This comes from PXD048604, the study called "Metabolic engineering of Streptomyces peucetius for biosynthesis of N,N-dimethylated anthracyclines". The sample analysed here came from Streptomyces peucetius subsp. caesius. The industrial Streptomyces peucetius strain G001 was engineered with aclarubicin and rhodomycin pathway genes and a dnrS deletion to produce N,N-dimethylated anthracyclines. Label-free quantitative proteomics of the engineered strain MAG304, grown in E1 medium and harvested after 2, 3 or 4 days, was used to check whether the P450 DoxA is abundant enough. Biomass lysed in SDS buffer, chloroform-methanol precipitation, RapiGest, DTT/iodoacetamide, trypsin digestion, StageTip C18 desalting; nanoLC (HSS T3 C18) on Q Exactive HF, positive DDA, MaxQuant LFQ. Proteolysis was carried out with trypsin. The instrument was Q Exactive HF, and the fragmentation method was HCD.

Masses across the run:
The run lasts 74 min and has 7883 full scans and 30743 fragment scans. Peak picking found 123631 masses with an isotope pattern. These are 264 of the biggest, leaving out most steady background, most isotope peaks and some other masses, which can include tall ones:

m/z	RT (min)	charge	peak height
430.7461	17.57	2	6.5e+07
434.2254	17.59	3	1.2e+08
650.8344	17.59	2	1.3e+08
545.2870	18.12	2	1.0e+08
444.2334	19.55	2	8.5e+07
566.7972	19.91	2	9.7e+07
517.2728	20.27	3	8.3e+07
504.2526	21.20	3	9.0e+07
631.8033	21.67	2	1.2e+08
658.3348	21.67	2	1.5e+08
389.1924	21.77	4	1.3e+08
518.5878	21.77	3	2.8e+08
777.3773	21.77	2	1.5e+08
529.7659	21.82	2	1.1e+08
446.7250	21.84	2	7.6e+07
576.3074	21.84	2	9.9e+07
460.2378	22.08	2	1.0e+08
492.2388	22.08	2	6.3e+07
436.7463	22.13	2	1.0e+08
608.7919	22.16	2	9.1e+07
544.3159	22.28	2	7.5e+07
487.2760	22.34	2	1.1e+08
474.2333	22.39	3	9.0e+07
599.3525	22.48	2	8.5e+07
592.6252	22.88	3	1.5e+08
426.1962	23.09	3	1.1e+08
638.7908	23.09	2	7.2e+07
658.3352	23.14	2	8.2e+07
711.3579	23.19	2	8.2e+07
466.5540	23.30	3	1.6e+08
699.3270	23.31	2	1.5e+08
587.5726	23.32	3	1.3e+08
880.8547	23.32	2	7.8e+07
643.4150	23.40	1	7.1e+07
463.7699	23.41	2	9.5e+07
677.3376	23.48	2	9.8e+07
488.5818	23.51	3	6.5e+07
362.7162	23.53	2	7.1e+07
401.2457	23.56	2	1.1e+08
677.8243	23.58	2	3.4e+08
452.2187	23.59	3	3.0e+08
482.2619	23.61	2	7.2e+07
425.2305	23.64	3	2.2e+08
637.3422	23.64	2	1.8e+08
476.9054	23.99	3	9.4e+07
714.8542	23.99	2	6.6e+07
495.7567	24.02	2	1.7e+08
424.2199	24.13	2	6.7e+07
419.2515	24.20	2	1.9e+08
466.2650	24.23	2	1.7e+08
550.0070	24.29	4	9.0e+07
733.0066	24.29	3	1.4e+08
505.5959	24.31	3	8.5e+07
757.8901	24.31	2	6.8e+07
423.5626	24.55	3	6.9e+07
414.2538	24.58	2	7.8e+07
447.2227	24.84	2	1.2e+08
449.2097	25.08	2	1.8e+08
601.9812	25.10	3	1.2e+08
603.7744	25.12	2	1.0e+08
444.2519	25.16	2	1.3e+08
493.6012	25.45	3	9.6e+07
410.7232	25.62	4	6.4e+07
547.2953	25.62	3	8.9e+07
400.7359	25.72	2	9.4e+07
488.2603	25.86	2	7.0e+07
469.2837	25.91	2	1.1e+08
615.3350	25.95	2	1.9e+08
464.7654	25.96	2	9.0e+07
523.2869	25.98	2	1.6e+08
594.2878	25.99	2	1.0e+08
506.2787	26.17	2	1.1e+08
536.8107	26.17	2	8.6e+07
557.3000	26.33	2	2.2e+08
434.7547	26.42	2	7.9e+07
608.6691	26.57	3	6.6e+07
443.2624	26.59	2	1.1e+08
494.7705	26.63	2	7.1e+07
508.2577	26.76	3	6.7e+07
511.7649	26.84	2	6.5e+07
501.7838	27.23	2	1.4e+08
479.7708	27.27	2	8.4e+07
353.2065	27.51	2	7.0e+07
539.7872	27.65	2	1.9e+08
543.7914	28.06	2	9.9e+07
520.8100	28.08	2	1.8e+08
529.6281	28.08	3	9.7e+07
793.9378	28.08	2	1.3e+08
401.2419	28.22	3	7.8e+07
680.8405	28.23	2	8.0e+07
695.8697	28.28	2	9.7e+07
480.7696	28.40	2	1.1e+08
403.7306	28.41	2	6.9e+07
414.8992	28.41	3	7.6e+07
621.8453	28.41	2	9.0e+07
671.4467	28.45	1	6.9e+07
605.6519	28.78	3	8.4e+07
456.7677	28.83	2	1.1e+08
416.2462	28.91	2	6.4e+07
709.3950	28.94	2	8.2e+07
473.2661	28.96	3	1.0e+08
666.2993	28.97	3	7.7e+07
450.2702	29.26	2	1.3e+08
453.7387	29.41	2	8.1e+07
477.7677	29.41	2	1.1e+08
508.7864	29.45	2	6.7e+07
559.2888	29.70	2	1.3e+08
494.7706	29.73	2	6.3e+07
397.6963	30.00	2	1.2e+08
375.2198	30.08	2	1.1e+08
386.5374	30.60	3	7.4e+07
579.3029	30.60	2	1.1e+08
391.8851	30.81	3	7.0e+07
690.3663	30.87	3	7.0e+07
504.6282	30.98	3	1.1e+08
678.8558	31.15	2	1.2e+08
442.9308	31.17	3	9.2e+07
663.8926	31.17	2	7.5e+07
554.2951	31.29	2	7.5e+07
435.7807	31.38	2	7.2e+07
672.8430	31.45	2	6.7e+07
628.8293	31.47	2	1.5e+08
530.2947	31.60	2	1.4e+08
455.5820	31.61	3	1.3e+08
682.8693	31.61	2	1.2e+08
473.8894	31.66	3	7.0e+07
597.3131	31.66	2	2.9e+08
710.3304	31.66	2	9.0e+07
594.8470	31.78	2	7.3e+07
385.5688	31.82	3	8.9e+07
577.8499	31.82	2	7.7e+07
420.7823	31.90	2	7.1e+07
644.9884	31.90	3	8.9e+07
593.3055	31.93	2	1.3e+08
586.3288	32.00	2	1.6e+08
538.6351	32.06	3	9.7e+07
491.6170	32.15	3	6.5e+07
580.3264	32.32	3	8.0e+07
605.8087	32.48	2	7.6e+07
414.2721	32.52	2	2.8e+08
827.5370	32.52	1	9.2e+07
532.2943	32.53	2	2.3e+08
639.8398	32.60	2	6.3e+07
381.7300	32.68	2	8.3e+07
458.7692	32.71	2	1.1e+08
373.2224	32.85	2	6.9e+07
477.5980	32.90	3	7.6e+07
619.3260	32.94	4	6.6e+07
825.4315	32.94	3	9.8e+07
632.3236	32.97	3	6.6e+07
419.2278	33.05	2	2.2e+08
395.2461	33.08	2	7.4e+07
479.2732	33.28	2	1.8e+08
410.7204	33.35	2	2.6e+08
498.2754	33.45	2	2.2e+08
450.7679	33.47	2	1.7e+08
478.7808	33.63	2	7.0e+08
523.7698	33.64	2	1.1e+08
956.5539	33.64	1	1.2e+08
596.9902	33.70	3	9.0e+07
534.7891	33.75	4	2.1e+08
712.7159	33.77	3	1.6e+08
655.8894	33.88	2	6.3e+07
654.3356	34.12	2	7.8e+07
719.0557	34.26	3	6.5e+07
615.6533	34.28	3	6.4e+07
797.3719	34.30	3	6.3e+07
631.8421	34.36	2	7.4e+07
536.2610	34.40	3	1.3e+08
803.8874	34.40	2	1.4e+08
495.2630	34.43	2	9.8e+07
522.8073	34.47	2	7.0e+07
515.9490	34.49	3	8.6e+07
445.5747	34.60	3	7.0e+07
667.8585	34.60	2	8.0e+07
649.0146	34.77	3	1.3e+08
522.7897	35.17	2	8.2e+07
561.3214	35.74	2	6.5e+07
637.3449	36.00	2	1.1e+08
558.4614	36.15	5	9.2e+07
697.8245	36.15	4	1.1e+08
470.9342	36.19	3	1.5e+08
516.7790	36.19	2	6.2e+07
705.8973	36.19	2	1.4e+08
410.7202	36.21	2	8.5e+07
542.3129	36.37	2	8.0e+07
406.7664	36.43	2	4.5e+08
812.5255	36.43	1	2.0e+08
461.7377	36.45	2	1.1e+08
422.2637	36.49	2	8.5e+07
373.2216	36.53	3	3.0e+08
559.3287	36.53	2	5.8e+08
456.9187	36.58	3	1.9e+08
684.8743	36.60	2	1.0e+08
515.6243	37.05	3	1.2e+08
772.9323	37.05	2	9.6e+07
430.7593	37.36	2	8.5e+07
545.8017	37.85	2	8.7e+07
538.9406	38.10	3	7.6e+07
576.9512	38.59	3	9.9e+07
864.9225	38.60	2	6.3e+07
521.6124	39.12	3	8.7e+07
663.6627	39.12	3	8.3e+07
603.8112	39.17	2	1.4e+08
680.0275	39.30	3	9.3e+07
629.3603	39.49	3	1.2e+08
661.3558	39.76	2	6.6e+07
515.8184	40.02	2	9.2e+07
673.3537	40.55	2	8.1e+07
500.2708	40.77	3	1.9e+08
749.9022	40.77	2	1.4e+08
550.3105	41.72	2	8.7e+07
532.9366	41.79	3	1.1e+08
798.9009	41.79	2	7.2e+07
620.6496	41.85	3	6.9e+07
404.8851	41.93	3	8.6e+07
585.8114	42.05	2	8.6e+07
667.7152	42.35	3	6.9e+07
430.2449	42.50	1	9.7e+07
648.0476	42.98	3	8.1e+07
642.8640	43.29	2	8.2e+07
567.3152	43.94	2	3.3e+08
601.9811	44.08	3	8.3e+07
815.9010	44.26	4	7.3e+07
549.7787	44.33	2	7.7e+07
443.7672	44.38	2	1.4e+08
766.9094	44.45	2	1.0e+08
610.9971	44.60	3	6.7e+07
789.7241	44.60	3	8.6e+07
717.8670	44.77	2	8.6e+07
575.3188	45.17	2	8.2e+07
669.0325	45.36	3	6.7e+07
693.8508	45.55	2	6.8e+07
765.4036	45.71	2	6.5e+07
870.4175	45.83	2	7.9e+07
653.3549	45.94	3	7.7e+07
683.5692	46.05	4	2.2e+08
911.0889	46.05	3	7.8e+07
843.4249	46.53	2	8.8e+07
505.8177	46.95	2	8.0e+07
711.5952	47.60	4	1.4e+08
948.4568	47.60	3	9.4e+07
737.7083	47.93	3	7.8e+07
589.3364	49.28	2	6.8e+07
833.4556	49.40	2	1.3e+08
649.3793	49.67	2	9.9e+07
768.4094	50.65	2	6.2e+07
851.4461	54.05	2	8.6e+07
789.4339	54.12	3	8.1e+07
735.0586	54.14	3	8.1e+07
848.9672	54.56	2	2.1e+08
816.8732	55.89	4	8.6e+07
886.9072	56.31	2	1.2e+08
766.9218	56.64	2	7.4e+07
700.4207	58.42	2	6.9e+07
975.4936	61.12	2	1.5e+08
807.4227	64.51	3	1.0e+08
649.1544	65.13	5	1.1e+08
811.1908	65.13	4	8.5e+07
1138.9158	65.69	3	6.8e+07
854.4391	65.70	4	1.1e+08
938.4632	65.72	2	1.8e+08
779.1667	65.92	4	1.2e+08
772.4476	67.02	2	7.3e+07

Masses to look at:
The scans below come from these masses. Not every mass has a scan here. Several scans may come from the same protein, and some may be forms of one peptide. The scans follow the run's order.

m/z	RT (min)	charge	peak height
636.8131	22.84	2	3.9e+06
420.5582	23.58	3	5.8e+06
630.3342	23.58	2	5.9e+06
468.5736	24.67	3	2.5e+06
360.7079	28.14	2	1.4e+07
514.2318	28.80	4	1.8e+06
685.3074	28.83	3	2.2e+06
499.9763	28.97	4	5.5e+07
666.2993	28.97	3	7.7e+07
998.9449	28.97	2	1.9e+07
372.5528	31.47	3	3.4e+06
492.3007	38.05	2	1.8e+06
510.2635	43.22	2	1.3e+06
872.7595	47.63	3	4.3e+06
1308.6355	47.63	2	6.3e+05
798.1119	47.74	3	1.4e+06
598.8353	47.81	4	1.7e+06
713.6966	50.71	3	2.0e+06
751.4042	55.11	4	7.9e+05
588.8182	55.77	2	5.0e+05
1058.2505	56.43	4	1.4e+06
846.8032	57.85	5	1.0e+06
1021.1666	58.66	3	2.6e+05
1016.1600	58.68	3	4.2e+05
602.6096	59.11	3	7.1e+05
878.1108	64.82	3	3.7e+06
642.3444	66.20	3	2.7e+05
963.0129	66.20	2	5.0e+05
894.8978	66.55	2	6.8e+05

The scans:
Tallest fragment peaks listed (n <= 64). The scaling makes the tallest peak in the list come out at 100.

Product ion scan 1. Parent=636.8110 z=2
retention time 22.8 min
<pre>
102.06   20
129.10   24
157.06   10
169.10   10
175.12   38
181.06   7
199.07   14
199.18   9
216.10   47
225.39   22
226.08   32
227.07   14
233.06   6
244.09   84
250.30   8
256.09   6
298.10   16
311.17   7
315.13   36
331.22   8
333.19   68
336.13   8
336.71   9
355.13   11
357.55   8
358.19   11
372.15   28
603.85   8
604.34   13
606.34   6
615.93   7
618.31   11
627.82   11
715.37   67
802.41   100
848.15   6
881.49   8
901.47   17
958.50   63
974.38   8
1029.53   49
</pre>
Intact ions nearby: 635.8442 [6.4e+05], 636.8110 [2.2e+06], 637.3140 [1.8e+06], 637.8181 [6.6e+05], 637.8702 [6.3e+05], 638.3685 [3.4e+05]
Rank 1: NEAGVSPAVDGTR
Match confidence: high, 90%
Alternatives: none
Fragment ions: E immonium 102.06, internal-PA 169.10, y1 175.12, a2 216.10, b2-H2O 226.08, b2-NH3 227.07, b2 244.09, b3-NH3 298.10, b3 315.13, y3 333.19, b4-NH3 355.13, y7++ 358.19, b4 372.15, y6 618.31, y7 715.37, y8 802.41, y9 901.47, y10 958.50, y11 1029.53

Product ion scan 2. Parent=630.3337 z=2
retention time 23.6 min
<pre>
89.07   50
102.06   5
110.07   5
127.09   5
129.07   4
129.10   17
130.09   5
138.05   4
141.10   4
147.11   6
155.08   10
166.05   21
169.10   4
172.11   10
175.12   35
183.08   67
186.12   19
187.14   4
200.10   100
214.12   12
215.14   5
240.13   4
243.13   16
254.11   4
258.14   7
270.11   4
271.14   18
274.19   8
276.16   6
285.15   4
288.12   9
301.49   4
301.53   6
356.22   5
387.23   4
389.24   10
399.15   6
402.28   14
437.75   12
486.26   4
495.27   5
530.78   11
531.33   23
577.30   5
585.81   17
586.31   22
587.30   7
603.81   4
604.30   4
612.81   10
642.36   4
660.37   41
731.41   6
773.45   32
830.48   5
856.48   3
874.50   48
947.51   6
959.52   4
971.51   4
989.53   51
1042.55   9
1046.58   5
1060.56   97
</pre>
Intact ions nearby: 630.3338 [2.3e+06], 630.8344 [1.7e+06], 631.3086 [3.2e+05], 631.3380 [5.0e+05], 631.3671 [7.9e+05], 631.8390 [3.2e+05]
Rank 1: AQADTLEEKVR
Match confidence: very high, 99%
Alternatives: none
Fragment ions: E immonium 102.06, a2 172.11, y1 175.12, b2-NH3 183.08, internal-TL-CO 187.14, b2 200.10, internal-TL 215.14, internal-EK-H2O 240.13, internal-LE 243.13, b3-NH3 254.11, internal-EK 258.14, internal-ADT-H2O 270.11, b3 271.14, y2 274.19, internal-ADT 288.12, y6++ 387.23, y3 402.28, y7++ 437.75, y8-H2O++ 486.26, y8++ 495.27, y9++ 530.78, y4 531.33, y10-H2O++ 585.81, y10-NH3++ 586.31, y5-H2O 642.36, y5 660.37, y6 773.45, y7-H2O 856.48, y7 874.50, y8-H2O 971.51, y8 989.53, y9-H2O 1042.55, y9 1060.56

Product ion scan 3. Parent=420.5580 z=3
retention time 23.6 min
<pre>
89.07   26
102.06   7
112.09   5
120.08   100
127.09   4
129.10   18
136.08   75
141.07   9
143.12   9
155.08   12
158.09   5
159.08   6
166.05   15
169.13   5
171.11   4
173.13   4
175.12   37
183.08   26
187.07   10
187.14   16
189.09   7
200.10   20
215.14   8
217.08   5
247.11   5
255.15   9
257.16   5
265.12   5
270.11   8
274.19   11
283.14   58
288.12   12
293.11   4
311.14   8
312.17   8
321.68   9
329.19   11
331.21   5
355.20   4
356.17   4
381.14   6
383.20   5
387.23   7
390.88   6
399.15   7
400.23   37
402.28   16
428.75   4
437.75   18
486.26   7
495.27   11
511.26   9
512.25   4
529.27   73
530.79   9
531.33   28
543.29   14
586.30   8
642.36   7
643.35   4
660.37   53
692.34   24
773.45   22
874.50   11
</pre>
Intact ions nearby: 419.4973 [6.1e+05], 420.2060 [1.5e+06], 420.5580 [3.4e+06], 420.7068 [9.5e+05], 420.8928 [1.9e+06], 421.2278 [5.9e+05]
Same neutral mass as scan 2, at another charge and at about the same time. Recurring here: that scan's y4, y5, y6, y6++, y7, y7++, y8++ and y9++.
Rank 1: AQADTLEEKVR
Match confidence: very high, 99%
Alternatives: none
Fragment ions: E immonium 102.06, R-NH3 immonium 112.09, y1-NH3 158.09, y1 175.12, b2-NH3 183.08, b2 200.10, y2-NH3 257.16, internal-ADT-H2O 270.11, y2 274.19, internal-ADT 288.12, y5-H2O++ 321.68, y6++ 387.23, y3 402.28, y7-H2O++ 428.75, y7++ 437.75, y8-H2O++ 486.26, y8++ 495.27, y9++ 530.79, y4 531.33, y10-NH3++ 586.30, y5-H2O 642.36, y5 660.37, y6 773.45, y7 874.50

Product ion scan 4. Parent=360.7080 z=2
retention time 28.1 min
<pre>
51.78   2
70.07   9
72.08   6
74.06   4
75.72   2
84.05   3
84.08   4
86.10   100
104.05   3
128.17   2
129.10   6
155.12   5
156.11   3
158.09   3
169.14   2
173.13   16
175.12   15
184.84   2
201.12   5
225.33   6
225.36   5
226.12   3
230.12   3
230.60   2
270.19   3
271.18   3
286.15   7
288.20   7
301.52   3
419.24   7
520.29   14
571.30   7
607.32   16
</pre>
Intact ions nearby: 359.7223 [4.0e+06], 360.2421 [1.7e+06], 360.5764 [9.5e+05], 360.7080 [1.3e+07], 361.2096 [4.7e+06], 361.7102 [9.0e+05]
Rank 1: unidentified

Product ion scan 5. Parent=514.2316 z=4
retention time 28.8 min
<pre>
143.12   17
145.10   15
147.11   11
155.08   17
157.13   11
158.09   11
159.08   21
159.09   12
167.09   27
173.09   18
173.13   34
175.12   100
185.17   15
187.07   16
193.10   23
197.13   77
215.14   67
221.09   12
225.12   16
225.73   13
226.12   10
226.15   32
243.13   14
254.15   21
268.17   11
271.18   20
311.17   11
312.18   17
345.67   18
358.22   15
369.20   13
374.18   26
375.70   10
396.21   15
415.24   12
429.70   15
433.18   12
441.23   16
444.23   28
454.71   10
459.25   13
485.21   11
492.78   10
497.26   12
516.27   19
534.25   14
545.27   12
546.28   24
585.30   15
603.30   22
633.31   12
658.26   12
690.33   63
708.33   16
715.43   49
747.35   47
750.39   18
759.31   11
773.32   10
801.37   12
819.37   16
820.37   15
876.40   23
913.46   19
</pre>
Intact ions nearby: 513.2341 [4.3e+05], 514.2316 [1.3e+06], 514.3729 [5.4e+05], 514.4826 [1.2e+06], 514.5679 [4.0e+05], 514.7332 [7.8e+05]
Rank 1: ELATGEH(+57.02)GYGYEGSSFHR
Match confidence: very low, 35%
Alternatives: ELATGEHGYGYEGSSFH(+57.02)R (very low, 10%); (+57.02)-ELATGEHGYGYEGSSFHR (very low, 10%); ELATGE(+57.02)HGYGYEGSSFHR (very low, 10%)
Fragment ions (first sequence): y1-NH3 158.09, y1 175.12, a2 215.14, b2-H2O 225.12, b2 243.13, y2 312.18, y6++ 345.67, y3 459.25, y12+++ 485.21, y4 546.28, y5 633.31, y6 690.33, y7-H2O 801.37, y7 819.37

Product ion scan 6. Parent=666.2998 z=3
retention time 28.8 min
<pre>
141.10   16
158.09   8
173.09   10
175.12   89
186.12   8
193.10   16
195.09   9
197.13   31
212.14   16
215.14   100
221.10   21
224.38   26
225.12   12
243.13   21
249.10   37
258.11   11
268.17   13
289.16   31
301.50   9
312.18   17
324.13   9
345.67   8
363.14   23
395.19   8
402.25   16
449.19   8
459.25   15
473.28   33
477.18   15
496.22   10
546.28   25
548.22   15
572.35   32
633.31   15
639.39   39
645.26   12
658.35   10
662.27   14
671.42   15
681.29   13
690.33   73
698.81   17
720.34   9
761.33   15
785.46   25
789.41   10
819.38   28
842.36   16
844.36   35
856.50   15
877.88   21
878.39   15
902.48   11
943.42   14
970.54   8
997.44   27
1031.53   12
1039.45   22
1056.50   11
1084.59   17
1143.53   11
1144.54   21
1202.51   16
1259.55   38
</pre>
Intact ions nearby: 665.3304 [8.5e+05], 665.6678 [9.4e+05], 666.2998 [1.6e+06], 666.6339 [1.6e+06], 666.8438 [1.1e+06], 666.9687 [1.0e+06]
Rank 1: ELATGEHGYGYEGSSFHR
Match confidence: very high, 99%
Alternatives: none
Fragment ions: y1-NH3 158.09, internal-AT 173.09, y1 175.12, internal-HG 195.09, a2 215.14, b2-H2O 225.12, b2 243.13, y2 312.18, internal-GEH 324.13, y6++ 345.67, y3 459.25, y4 546.28, y5 633.31, y6 690.33, y12++ 698.81, b7-H2O 720.34, y7 819.38, y15++ 842.36, y16++ 877.88, b10-H2O 997.44, y9 1039.45, y10 1202.51, y11 1259.55

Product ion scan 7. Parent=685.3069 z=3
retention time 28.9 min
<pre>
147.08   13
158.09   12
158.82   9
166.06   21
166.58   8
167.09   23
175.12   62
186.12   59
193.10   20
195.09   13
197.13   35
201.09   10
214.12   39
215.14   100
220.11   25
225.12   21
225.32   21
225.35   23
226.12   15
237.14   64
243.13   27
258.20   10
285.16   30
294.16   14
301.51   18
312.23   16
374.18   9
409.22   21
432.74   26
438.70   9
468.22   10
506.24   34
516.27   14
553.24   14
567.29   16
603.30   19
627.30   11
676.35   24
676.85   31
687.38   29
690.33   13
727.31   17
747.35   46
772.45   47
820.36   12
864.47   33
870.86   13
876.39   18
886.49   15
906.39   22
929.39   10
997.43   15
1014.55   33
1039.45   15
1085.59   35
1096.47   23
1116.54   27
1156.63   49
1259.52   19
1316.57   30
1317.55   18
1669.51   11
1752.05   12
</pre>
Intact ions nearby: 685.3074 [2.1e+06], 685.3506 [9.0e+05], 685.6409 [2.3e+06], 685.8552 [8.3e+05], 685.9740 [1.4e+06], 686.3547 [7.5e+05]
Compared with scan 6, the neutral mass is about 57.02 Da heavier. Shared peaks include that scan's b2 and y1. Shifted by that mass, divided by the ion's charge: scan 6's y3 to 516.27, y4 to 603.30, y5 to 690.33, y6 to 747.35, y6++ to 374.18.
Rank 1: ELATGEHGYGYEGSSFH(+57.02)R
Match confidence: moderate, 75%
Alternatives: none
Fragment ions: y1-NH3 158.09, y1 175.12, a2 215.14, b2-H2O 225.12, b2 243.13, y6++ 374.18, y7++ 438.70, y3 516.27, y4 603.30, y5 690.33, y12++ 727.31, y6 747.35, y14++ 820.36, y15++ 870.86, y7 876.39, y16++ 906.39, b10-H2O 997.43, y8 1039.45, y9 1096.47, y10 1259.52, y11 1316.57

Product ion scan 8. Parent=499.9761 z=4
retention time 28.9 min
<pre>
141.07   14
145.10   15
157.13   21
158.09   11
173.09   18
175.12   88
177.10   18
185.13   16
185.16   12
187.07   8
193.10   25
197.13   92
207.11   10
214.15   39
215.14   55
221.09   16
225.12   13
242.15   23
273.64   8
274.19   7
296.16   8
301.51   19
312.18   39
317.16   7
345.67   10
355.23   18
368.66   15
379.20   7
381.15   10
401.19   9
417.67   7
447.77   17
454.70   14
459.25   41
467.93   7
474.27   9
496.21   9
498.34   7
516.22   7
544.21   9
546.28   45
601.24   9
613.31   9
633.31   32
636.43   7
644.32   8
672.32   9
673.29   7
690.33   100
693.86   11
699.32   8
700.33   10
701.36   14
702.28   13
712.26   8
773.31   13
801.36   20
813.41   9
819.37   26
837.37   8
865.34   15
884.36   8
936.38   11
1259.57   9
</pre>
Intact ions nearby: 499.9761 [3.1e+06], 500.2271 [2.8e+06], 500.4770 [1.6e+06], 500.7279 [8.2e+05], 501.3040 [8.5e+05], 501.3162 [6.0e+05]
The same neutral mass as scan 6, in a different charge state and at about the same time. The peaks in common include scan 6's y1, y2, y3, y4, y5, y6, y6++ and y7.
Rank 1: ELATGEHGYGYEGSSFHR
Match confidence: high, 90%
Alternatives: none
Fragment ions: internal-AT-CO 145.10, internal-LA-CO 157.13, y1-NH3 158.09, internal-AT 173.09, y1 175.12, internal-LA 185.13, internal-GE 187.07, internal-GY-CO 193.10, a2 215.14, internal-GY 221.09, b2-H2O 225.12, y4++ 273.64, b3-H2O 296.16, y2 312.18, y5++ 317.16, y6++ 345.67, internal-GEHG 381.15, y7-H2O++ 401.19, y3 459.25, y4 546.28, y5 633.31, y6-H2O 672.32, y6 690.33, y7-H2O 801.36, y7 819.37

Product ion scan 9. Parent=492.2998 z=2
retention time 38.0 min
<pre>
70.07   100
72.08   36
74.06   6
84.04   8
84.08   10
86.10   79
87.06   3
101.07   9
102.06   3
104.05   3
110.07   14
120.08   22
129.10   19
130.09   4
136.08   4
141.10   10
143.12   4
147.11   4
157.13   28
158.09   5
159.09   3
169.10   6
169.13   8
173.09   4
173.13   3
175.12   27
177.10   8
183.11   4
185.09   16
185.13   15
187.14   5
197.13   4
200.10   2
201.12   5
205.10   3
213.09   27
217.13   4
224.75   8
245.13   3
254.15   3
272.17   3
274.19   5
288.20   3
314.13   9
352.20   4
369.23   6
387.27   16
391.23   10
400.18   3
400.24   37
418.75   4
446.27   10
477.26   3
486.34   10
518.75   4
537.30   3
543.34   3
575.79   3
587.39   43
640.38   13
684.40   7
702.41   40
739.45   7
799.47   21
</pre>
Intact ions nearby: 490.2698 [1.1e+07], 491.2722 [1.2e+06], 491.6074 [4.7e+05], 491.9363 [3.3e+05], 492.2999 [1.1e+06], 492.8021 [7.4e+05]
Rank 1: LAPDTVLVR
Match confidence: very high, 99%
Alternatives: none
Fragment ions: P immonium 70.07, V immonium 72.08, T immonium 74.06, L/I immonium 86.10, internal-AP-CO 141.10, a2 157.13, y1-NH3 158.09, internal-AP 169.10, internal-TV-CO 173.13, y1 175.12, internal-TV-H2O 183.11, internal-PD-CO 185.09, b2 185.13, internal-TV 201.12, internal-PD 213.09, y2 274.19, internal-PDT 314.13, y3 387.27, y7-H2O++ 391.23, y7++ 400.24, y4 486.34, y5 587.39, y6-H2O 684.40, y6 702.41, y7 799.47

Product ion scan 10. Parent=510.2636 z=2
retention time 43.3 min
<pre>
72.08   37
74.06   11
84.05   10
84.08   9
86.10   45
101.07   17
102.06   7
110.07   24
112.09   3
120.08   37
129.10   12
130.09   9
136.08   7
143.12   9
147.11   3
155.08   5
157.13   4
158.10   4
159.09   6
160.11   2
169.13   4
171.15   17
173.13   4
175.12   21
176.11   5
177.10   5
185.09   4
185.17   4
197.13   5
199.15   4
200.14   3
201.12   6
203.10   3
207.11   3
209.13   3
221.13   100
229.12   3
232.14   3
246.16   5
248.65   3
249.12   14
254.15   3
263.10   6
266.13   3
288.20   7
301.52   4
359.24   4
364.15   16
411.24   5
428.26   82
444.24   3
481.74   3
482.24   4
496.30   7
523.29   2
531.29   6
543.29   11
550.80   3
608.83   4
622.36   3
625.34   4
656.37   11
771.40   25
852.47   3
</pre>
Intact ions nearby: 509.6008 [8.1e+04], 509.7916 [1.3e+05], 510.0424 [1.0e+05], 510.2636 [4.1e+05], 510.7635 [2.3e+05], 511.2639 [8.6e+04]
Rank 1: TFDLDPVGR
Match confidence: very high, 99%
Alternatives: none
Fragment ions: V immonium 72.08, a1 74.06, L/I immonium 86.10, R-NH3 immonium 112.09, F immonium 120.08, y1-NH3 158.10, internal-PV-CO 169.13, y1 175.12, internal-PV 197.13, a2 221.13, y2 232.14, b2 249.12, internal-PVG 254.15, internal-FD 263.10, b3 364.15, y4-NH3 411.24, y4 428.26, y5 543.29, y6 656.37, y7 771.40
Another precursor seems to contribute: VVPPGTGIVHQVNIEHLAR (4+, m/z 509.79): b2 199.15, y2 246.16, y3 359.24, y4 496.30, y5 625.34, y7 852.47

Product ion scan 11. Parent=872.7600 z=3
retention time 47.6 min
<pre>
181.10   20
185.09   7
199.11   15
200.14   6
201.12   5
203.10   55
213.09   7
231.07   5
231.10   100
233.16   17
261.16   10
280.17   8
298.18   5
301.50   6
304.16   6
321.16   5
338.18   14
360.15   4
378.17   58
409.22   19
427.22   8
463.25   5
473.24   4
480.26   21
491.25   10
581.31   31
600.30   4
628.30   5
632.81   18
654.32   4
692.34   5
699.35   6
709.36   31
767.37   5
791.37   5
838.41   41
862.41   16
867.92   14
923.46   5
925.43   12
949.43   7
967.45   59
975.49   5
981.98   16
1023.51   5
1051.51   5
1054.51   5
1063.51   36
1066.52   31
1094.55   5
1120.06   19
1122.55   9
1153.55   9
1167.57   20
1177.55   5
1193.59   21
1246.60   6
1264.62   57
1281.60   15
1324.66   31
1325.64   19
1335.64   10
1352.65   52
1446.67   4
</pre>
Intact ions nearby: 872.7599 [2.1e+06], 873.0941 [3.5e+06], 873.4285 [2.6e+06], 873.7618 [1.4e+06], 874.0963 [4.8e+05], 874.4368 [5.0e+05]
Rank 1: TEFLYLDRDQAPTVEEQTAAYR
Match confidence: very high, 99%
Alternatives: none
Fragment ions: internal-PT-H2O 181.10, internal-PT 199.11, internal-TV 201.12, a2 203.10, b2-H2O 213.09, b2 231.10, internal-FL-CO 233.16, internal-FL 261.16, internal-PTV-H2O 280.17, internal-PTV 298.18, y2-NH3 321.16, y2 338.18, b3-H2O 360.15, b3 378.17, y3 409.22, internal-PTVE 427.22, b4-H2O 473.24, y4 480.26, b4 491.25, y5 581.31, y11++ 632.81, b5 654.32, y6-NH3 692.34, y6 709.36, b13-NH3++ 767.37, y7 838.41, y15++ 867.92, y16++ 925.43, y8-H2O 949.43, y8 967.45, y17++ 981.98, y18-H2O++ 1054.51, y18++ 1063.51, y9 1066.52, y19++ 1120.06, b9 1153.55, y10 1167.57, y20++ 1193.59, y11-H2O 1246.60, y11 1264.62, b10 1281.60, a11 1324.66, y12 1335.64, b11 1352.65, y13-NH3 1446.67

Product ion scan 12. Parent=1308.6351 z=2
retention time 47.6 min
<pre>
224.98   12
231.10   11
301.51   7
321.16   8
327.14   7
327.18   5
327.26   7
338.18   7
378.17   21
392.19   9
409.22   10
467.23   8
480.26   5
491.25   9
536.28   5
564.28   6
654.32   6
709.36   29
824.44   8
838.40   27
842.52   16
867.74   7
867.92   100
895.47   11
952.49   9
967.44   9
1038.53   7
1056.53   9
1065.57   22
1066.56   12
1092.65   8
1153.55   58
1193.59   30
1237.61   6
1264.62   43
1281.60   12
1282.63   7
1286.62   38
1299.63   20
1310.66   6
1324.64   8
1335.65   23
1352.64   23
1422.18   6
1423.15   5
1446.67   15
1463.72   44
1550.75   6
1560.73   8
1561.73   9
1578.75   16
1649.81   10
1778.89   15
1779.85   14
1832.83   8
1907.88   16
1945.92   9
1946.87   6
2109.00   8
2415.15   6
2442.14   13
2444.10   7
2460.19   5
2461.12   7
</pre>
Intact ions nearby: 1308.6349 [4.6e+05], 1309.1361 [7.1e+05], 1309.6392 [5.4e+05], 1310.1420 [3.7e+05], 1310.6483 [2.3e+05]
The same neutral mass as scan 11, in a different charge state and at about the same time. Shared peaks include scan 11's y4, y6, y7, y8, y11, y12, y15++ and y20++.
Rank 1: TEFLYLDRDQAPTVEEQTAAYR
Match confidence: very high, 99%
Alternatives: none
Fragment ions: b2 231.10, y2-NH3 321.16, y2 338.18, b3 378.17, y3-NH3 392.19, y3 409.22, y4 480.26, b4 491.25, y5-NH3 564.28, b5 654.32, y6 709.36, y7 838.40, y15++ 867.92, y8 967.44, b8 1038.53, b9 1153.55, y20++ 1193.59, y11 1264.62, b10 1281.60, precursor-H2O++ 1299.63, y12 1335.65, b11 1352.64, y13-NH3 1446.67, y13 1463.72, b13 1550.75, y14-H2O 1560.73, y14-NH3 1561.73, y14 1578.75, b14 1649.81, b15 1778.89, y16-NH3 1832.83, b16 1907.88, y17-NH3 1945.92, y18-NH3 2109.00, b21 2442.14

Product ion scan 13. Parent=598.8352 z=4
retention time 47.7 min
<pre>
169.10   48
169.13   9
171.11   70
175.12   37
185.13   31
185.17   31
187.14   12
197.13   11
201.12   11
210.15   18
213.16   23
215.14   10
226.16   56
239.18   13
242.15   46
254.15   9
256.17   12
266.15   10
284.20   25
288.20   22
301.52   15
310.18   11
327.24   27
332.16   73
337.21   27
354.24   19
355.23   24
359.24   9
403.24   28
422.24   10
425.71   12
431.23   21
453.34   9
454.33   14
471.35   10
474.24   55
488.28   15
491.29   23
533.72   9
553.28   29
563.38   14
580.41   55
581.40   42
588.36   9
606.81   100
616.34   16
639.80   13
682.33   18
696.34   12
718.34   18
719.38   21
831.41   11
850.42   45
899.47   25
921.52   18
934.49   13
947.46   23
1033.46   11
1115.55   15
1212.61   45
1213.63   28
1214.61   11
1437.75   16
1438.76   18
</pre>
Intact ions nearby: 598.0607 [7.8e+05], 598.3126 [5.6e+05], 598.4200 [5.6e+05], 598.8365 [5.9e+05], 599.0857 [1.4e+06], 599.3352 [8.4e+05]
Rank 1: AVLAGIPAYVPKPPAPPAEGPSHR
Match confidence: very high, 99%
Alternatives: none
Fragment ions: b2 171.11, y1 175.12, internal-LAG 242.15, internal-PPA 266.15, b3 284.20, a4 327.24, internal-PAY 332.16, b4 355.23, y8++ 425.71, internal-PAYV 431.23, y9++ 474.24, internal-YVPK 488.28, internal-PKPPA 491.29, y5 553.28, y12++ 606.81, y6 682.33, y14++ 719.38, y8 850.42, y18++ 934.49, y9 947.46, y11 1115.55, y12 1212.61, y14 1437.75, y14 isotope 1438.76

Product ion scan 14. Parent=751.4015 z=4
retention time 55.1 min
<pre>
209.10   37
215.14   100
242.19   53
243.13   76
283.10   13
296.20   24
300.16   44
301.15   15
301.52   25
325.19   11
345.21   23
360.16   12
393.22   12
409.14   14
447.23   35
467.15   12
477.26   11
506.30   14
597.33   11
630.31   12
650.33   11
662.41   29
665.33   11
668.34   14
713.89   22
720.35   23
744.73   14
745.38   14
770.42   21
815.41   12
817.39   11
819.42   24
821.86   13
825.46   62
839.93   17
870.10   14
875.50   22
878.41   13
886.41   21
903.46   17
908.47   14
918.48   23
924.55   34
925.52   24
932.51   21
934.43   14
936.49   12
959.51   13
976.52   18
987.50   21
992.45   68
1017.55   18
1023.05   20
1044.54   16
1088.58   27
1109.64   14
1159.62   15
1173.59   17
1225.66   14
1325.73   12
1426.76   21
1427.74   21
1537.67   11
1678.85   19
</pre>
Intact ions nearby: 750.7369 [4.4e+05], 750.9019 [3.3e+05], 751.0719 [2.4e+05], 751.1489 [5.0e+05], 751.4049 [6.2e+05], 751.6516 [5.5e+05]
Rank 1: IELGEISTALSAHPDVAHAAVVVNETAGTK isolated at M+2
Match confidence: high, 90%
Alternatives: none
Fragment ions: a2 215.14, b2 243.13, y5 477.26, y7 720.35, y8 819.42, y17++ 839.93, y18++ 908.47, y9 918.48, y20++ 987.50, y10 1017.55, y11 1088.58, y12 1159.62, y24++ 1173.59, b29++ 1427.74, y17 1678.85

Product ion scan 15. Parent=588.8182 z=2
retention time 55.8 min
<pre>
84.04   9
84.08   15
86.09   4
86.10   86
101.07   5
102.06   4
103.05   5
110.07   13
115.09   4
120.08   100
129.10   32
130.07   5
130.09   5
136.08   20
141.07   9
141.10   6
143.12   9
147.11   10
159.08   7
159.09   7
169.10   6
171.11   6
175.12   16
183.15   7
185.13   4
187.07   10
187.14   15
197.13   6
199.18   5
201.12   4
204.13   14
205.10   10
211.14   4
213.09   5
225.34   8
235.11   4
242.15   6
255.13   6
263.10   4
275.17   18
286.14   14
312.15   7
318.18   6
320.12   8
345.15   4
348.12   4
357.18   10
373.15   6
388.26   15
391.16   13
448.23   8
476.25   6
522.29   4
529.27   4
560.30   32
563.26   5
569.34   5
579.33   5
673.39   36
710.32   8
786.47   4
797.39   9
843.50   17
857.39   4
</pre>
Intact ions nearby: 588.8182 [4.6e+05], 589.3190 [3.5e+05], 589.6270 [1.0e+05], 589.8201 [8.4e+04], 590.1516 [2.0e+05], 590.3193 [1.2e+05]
Rank 1: ADFGIIGDLAGK
Match confidence: very high, 99%
Alternatives: none
Fragment ions: K-NH3 immonium 84.08, L/I immonium 86.10, F immonium 120.08, y1-H2O 129.10, y1-NH3 130.09, internal-GI-CO 143.12, y1 147.11, a2 159.08, internal-GI 171.11, internal-LA 185.13, b2 187.07, y2 204.13, internal-FG 205.10, internal-DF-CO 235.11, internal-LAG 242.15, internal-DF 263.10, y3 275.17, internal-IGD 286.14, internal-FGI 318.18, internal-DFG 320.12, internal-GDLA 357.18, b4-H2O 373.15, y4 388.26, b4 391.16, y6 560.30, y7 673.39, y8 786.47, y9 843.50

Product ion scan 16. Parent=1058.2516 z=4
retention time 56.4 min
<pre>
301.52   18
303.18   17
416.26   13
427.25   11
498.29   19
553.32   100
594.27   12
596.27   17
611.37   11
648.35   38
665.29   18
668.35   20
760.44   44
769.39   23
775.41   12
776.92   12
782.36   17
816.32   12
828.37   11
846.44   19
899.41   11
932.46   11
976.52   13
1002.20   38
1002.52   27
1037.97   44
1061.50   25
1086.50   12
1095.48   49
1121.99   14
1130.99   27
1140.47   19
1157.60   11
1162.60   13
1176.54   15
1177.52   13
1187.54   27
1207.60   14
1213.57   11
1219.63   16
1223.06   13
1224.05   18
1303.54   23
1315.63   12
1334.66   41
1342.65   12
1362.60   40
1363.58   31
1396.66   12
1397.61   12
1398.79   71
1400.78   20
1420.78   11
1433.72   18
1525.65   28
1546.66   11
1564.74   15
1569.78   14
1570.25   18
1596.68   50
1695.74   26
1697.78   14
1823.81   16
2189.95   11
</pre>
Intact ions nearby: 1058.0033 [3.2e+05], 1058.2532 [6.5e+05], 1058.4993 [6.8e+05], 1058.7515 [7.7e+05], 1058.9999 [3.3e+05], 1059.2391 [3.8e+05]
Rank 1: GFASDNYAGAHPEVLAALALAN(+0.98)GGHQVAYGEDEYTDHLQR isolated at M+1
Match confidence: high, 90%
Alternatives: none
Fragment ions: y2 303.18, y3 416.26, y4 553.32, y5 668.35, y6 769.39, y7 932.46, y18++ 1037.97, y8 1061.50, y19++ 1095.48, y20-H2O++ 1121.99, y20++ 1130.99, y9 1176.54, y21++ 1187.54, y22++ 1223.06, y11 1362.60, y12 1525.65, y29++ 1569.78, y13 1596.68, y14 1695.74, y15 1823.81, y19 2189.95

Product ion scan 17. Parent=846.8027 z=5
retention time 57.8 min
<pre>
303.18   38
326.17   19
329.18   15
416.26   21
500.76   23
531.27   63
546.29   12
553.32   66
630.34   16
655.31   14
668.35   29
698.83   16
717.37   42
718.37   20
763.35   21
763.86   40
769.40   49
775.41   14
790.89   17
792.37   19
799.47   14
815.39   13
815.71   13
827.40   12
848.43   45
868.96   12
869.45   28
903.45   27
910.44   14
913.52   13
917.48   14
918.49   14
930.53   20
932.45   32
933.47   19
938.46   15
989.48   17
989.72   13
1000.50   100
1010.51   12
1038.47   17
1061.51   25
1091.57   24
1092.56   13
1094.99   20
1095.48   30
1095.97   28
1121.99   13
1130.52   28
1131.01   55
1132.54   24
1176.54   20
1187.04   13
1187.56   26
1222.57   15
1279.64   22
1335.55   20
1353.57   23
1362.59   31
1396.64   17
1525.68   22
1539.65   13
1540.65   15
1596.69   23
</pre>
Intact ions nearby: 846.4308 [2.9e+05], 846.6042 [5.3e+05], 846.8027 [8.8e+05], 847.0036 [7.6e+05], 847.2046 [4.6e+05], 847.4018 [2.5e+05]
Rank 1: GFASDNYAGAHPEVLAALALAN(+0.98)GGHQVAYGEDEYTDHLQR isolated at M+1
Match confidence: very low, 35%
Alternatives: GFASDNYAGAHPEVLAALALANGGHQVAYGEDEYTDHLQR isolated at M+2 (very low, 30%); GFASDN(+0.98)YAGAHPEVLAALALANGGHQVAYGEDEYTDHLQR isolated at M+1 (very low, 20%); GFASDNYAGAHPEVLAALALANGGHQ(+0.98)VAYGEDEYTDHLQR isolated at M+1 (very low, 5%)
Fragment ions (first sequence): y2 303.18, internal-PEV 326.17, y3 416.26, y4 553.32, y5 668.35, y12++ 763.35, y6 769.40, b16-NH3++ 792.37, y22+++ 815.71, b17-H2O++ 827.40, y7 932.45, y26+++ 938.46, y8 1061.51, y19++ 1095.48, y20-H2O++ 1121.99, y20++ 1131.01, y9 1176.54, y21++ 1187.56, y11 1362.59, y12 1525.68, y13 1596.69

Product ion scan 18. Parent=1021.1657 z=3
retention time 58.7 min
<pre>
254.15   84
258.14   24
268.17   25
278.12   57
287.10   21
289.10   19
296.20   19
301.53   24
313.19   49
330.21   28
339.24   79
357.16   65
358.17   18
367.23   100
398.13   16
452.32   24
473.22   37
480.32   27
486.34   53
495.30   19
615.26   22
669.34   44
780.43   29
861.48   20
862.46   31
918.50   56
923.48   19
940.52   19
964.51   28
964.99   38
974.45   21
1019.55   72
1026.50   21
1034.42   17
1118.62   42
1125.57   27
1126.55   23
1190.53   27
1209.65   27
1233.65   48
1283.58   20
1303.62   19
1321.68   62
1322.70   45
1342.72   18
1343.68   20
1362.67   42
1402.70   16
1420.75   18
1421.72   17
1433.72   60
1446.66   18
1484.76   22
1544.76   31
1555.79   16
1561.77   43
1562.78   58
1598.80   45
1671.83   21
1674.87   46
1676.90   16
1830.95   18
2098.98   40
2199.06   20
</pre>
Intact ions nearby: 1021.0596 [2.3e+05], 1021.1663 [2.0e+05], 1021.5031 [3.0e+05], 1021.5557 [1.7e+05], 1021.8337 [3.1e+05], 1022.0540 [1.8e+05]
Rank 1: IAQC(+57.02)PVPEGTTEYP(+15.99)VVIRPIMEGGGDVC(+57.02) isolated at M+1
Match confidence: very low, 35%
Alternatives: IAQC(+57.02)PVPEGTTEYPVVIRPIM(+15.99)EGGGDVC(+57.02) isolated at M+1 (very low, 35%); IAQC(+57.02)PVP(+15.99)EGTTEYPVVIRPIMEGGGDVC(+57.02) isolated at M+1 (very low, 15%)
Fragment ions (first sequence): y2 278.12, b3 313.19, b4 473.22, b6 669.34, y10 1034.42, y11 1190.53, b12 1283.58, y12 1303.62, y13 1402.70, b13 1446.66

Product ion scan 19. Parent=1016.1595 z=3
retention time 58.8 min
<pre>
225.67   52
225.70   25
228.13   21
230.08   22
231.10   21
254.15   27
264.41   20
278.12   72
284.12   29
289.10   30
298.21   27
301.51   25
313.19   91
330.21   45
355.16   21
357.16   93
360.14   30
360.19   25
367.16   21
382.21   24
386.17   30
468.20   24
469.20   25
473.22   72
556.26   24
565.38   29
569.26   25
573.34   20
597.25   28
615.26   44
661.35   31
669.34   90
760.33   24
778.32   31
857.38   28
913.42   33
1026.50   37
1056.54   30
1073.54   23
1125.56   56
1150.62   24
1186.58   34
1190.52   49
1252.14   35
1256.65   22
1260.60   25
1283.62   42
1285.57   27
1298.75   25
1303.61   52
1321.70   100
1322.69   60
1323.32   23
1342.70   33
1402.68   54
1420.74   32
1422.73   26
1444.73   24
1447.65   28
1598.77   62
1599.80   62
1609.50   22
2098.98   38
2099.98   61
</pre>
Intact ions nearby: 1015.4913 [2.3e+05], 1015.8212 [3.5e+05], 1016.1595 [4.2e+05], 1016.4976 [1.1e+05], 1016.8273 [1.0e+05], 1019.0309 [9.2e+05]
Rank 1: IAQC(+57.02)PVPEGTTEYPVVIRPIMEGGGDVC(+57.02) isolated at M+2
Match confidence: high, 90%
Alternatives: none
Fragment ions: internal-GGD 230.08, y2 278.12, internal-PEG 284.12, b3 313.19, internal-C(+57.02)PV 357.16, internal-AQC(+57.02) 360.14, internal-YPV 360.19, b4 473.22, internal-PEGTTE 615.26, b6 669.34, y11 1190.52, b12 1283.62, y12 1303.61, y13 1402.68

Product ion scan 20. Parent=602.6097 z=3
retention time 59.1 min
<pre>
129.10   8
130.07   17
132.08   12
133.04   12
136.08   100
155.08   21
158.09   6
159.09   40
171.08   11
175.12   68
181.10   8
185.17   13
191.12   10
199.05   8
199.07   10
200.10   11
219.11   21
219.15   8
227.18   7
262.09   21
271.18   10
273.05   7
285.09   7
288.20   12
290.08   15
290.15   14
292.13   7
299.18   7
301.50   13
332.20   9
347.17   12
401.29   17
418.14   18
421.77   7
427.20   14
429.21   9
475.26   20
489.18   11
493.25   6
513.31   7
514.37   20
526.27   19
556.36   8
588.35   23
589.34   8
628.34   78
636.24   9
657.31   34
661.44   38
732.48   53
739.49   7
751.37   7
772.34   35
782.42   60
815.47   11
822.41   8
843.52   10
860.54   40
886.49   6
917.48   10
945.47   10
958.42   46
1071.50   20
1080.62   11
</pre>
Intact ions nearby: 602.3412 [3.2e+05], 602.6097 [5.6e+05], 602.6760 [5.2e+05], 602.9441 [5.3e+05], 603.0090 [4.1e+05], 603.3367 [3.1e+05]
Rank 1: C(+57.02)EQAFVLWDMVHDR
Match confidence: very high, 99%
Alternatives: none
Fragment ions: a1 133.04, y1-NH3 158.09, W immonium 159.09, y1 175.12, a2 262.09, b2 290.08, y2 290.15, internal-QAF 347.17, b3 418.14, y3 427.20, b4 489.18, y4 526.27, b5 636.24, y5 657.31, y6 772.34, y7 958.42, y8 1071.50

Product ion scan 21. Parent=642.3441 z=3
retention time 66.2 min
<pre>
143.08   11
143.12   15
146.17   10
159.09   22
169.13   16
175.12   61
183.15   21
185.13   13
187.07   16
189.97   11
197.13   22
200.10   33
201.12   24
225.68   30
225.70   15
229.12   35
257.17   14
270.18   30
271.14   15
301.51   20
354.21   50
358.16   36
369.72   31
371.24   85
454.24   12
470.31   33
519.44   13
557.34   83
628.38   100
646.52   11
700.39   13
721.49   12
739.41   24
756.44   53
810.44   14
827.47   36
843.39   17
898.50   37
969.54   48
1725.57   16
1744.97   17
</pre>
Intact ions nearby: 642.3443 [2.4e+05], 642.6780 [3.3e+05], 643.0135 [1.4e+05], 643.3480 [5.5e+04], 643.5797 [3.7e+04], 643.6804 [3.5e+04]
Rank 1: LDELGEWLAAAQASVPVR
Match confidence: very high, 99%
Alternatives: none
Fragment ions: internal-AA 143.08, W immonium 159.09, internal-VP-CO 169.13, y1 175.12, internal-LA 185.13, internal-GE 187.07, internal-VP 197.13, internal-AQ 200.10, a2 201.12, b2 229.12, internal-AAQ 271.14, y3-NH3 354.21, b3 358.16, y7-H2O++ 369.72, y3 371.24, y4 470.31, y5 557.34, y6 628.38, y7-NH3 739.41, y7 756.44, y8-NH3 810.44, y8 827.47, b7 843.39, y9 898.50, y10 969.54

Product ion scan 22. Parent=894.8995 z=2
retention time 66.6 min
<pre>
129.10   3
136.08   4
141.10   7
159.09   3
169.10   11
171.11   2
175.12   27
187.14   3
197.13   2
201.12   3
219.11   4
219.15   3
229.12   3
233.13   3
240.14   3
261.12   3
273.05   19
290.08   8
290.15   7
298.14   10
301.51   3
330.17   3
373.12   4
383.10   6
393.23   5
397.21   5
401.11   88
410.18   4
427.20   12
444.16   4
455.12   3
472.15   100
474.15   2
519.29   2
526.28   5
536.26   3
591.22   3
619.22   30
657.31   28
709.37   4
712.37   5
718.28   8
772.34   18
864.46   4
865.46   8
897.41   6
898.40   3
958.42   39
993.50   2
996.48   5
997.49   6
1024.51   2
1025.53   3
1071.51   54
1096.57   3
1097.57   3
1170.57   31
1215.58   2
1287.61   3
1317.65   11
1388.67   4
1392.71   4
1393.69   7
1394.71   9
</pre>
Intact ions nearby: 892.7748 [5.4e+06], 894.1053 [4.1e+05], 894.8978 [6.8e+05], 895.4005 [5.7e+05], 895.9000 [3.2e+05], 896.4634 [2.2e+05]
Against scan 20, the neutral mass is about 17.02 Da lighter. The peaks in common include that scan's y1, y2, y3, y4, y5, y6, y7 and y8. Moved by the same mass: that scan's b2 to 273.05, b3 to 401.11, b4 to 472.15, b5 to 619.22.
Rank 1: C(+39.99)EQAFVLWDMVHDR
Match confidence: moderate, 75%
Alternatives: none
Fragment ions: W immonium 159.09, y1 175.12, internal-AF 219.11, b2 273.05, y2 290.15, a3 373.12, b3-H2O 383.10, b3 401.11, y3-NH3 410.18, y3 427.20, a4 444.16, b4-NH3 455.12, b4 472.15, y4 526.28, y8++ 536.26, a5 591.22, b5 619.22, y5 657.31, b6 718.28, y6 772.34, y7 958.42, y8 1071.51, y9 1170.57, y10 1317.65, y11 1388.67

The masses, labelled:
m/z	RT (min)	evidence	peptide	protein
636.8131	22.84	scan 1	NEAGVSPAVDGTR	-
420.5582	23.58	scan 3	AQADTLEEKVR	-
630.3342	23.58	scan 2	AQADTLEEKVR	-
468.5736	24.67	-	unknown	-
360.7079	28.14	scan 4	unknown	-
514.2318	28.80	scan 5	ELATGEH(+57.02)GYGYEGSSFHR (only a guess)	-
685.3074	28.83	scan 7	ELATGEHGYGYEGSSFH(+57.02)R (uncertain)	-
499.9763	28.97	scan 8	ELATGEHGYGYEGSSFHR	-
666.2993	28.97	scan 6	ELATGEHGYGYEGSSFHR	-
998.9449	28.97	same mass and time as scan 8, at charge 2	ELATGEHGYGYEGSSFHR	-
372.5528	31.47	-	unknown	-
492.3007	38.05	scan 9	LAPDTVLVR	-
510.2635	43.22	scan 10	TFDLDPVGR	DUF6531 domain-containing protein (A0ABY6I6W5)
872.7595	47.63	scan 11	TEFLYLDRDQAPTVEEQTAAYR	-
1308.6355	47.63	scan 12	TEFLYLDRDQAPTVEEQTAAYR	-
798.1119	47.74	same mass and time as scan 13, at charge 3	AVLAGIPAYVPKPPAPPAEGPSHR	-
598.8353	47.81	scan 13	AVLAGIPAYVPKPPAPPAEGPSHR	-
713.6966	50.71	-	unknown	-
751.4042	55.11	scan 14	IELGEISTALSAHPDVAHAAVVVNETAGTK isolated at M+2	-
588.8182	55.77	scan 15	ADFGIIGDLAGK	DUF6531 domain-containing protein (A0ABY6I6W5)
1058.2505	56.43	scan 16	GFASDNYAGAHPEVLAALALAN(+0.98)GGHQVAYGEDEYTDHLQR isolated at M+1	-
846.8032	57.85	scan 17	GFASDNYAGAHPEVLAALALAN(+0.98)GGHQVAYGEDEYTDHLQR isolated at M+1 (uncertain)	-
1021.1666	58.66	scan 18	IAQC(+57.02)PVPEGTTEYP(+15.99)VVIRPIMEGGGDVC(+57.02) isolated at M+1 (site uncertain)	-
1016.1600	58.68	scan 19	IAQC(+57.02)PVPEGTTEYPVVIRPIMEGGGDVC(+57.02) isolated at M+2	-
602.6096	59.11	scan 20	C(+57.02)EQAFVLWDMVHDR	-
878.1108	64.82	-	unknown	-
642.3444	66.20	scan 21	LDELGEWLAAAQASVPVR	-
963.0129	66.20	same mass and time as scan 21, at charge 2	LDELGEWLAAAQASVPVR	-
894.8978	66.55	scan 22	C(+39.99)EQAFVLWDMVHDR (uncertain)	-

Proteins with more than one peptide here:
- Scans 10 and 15: 2 peptides of DUF6531 domain-containing protein (OGH68_15440, A0ABY6I6W5). These scans cover residues 2-13 and 1146-1154 of its 1584 residues.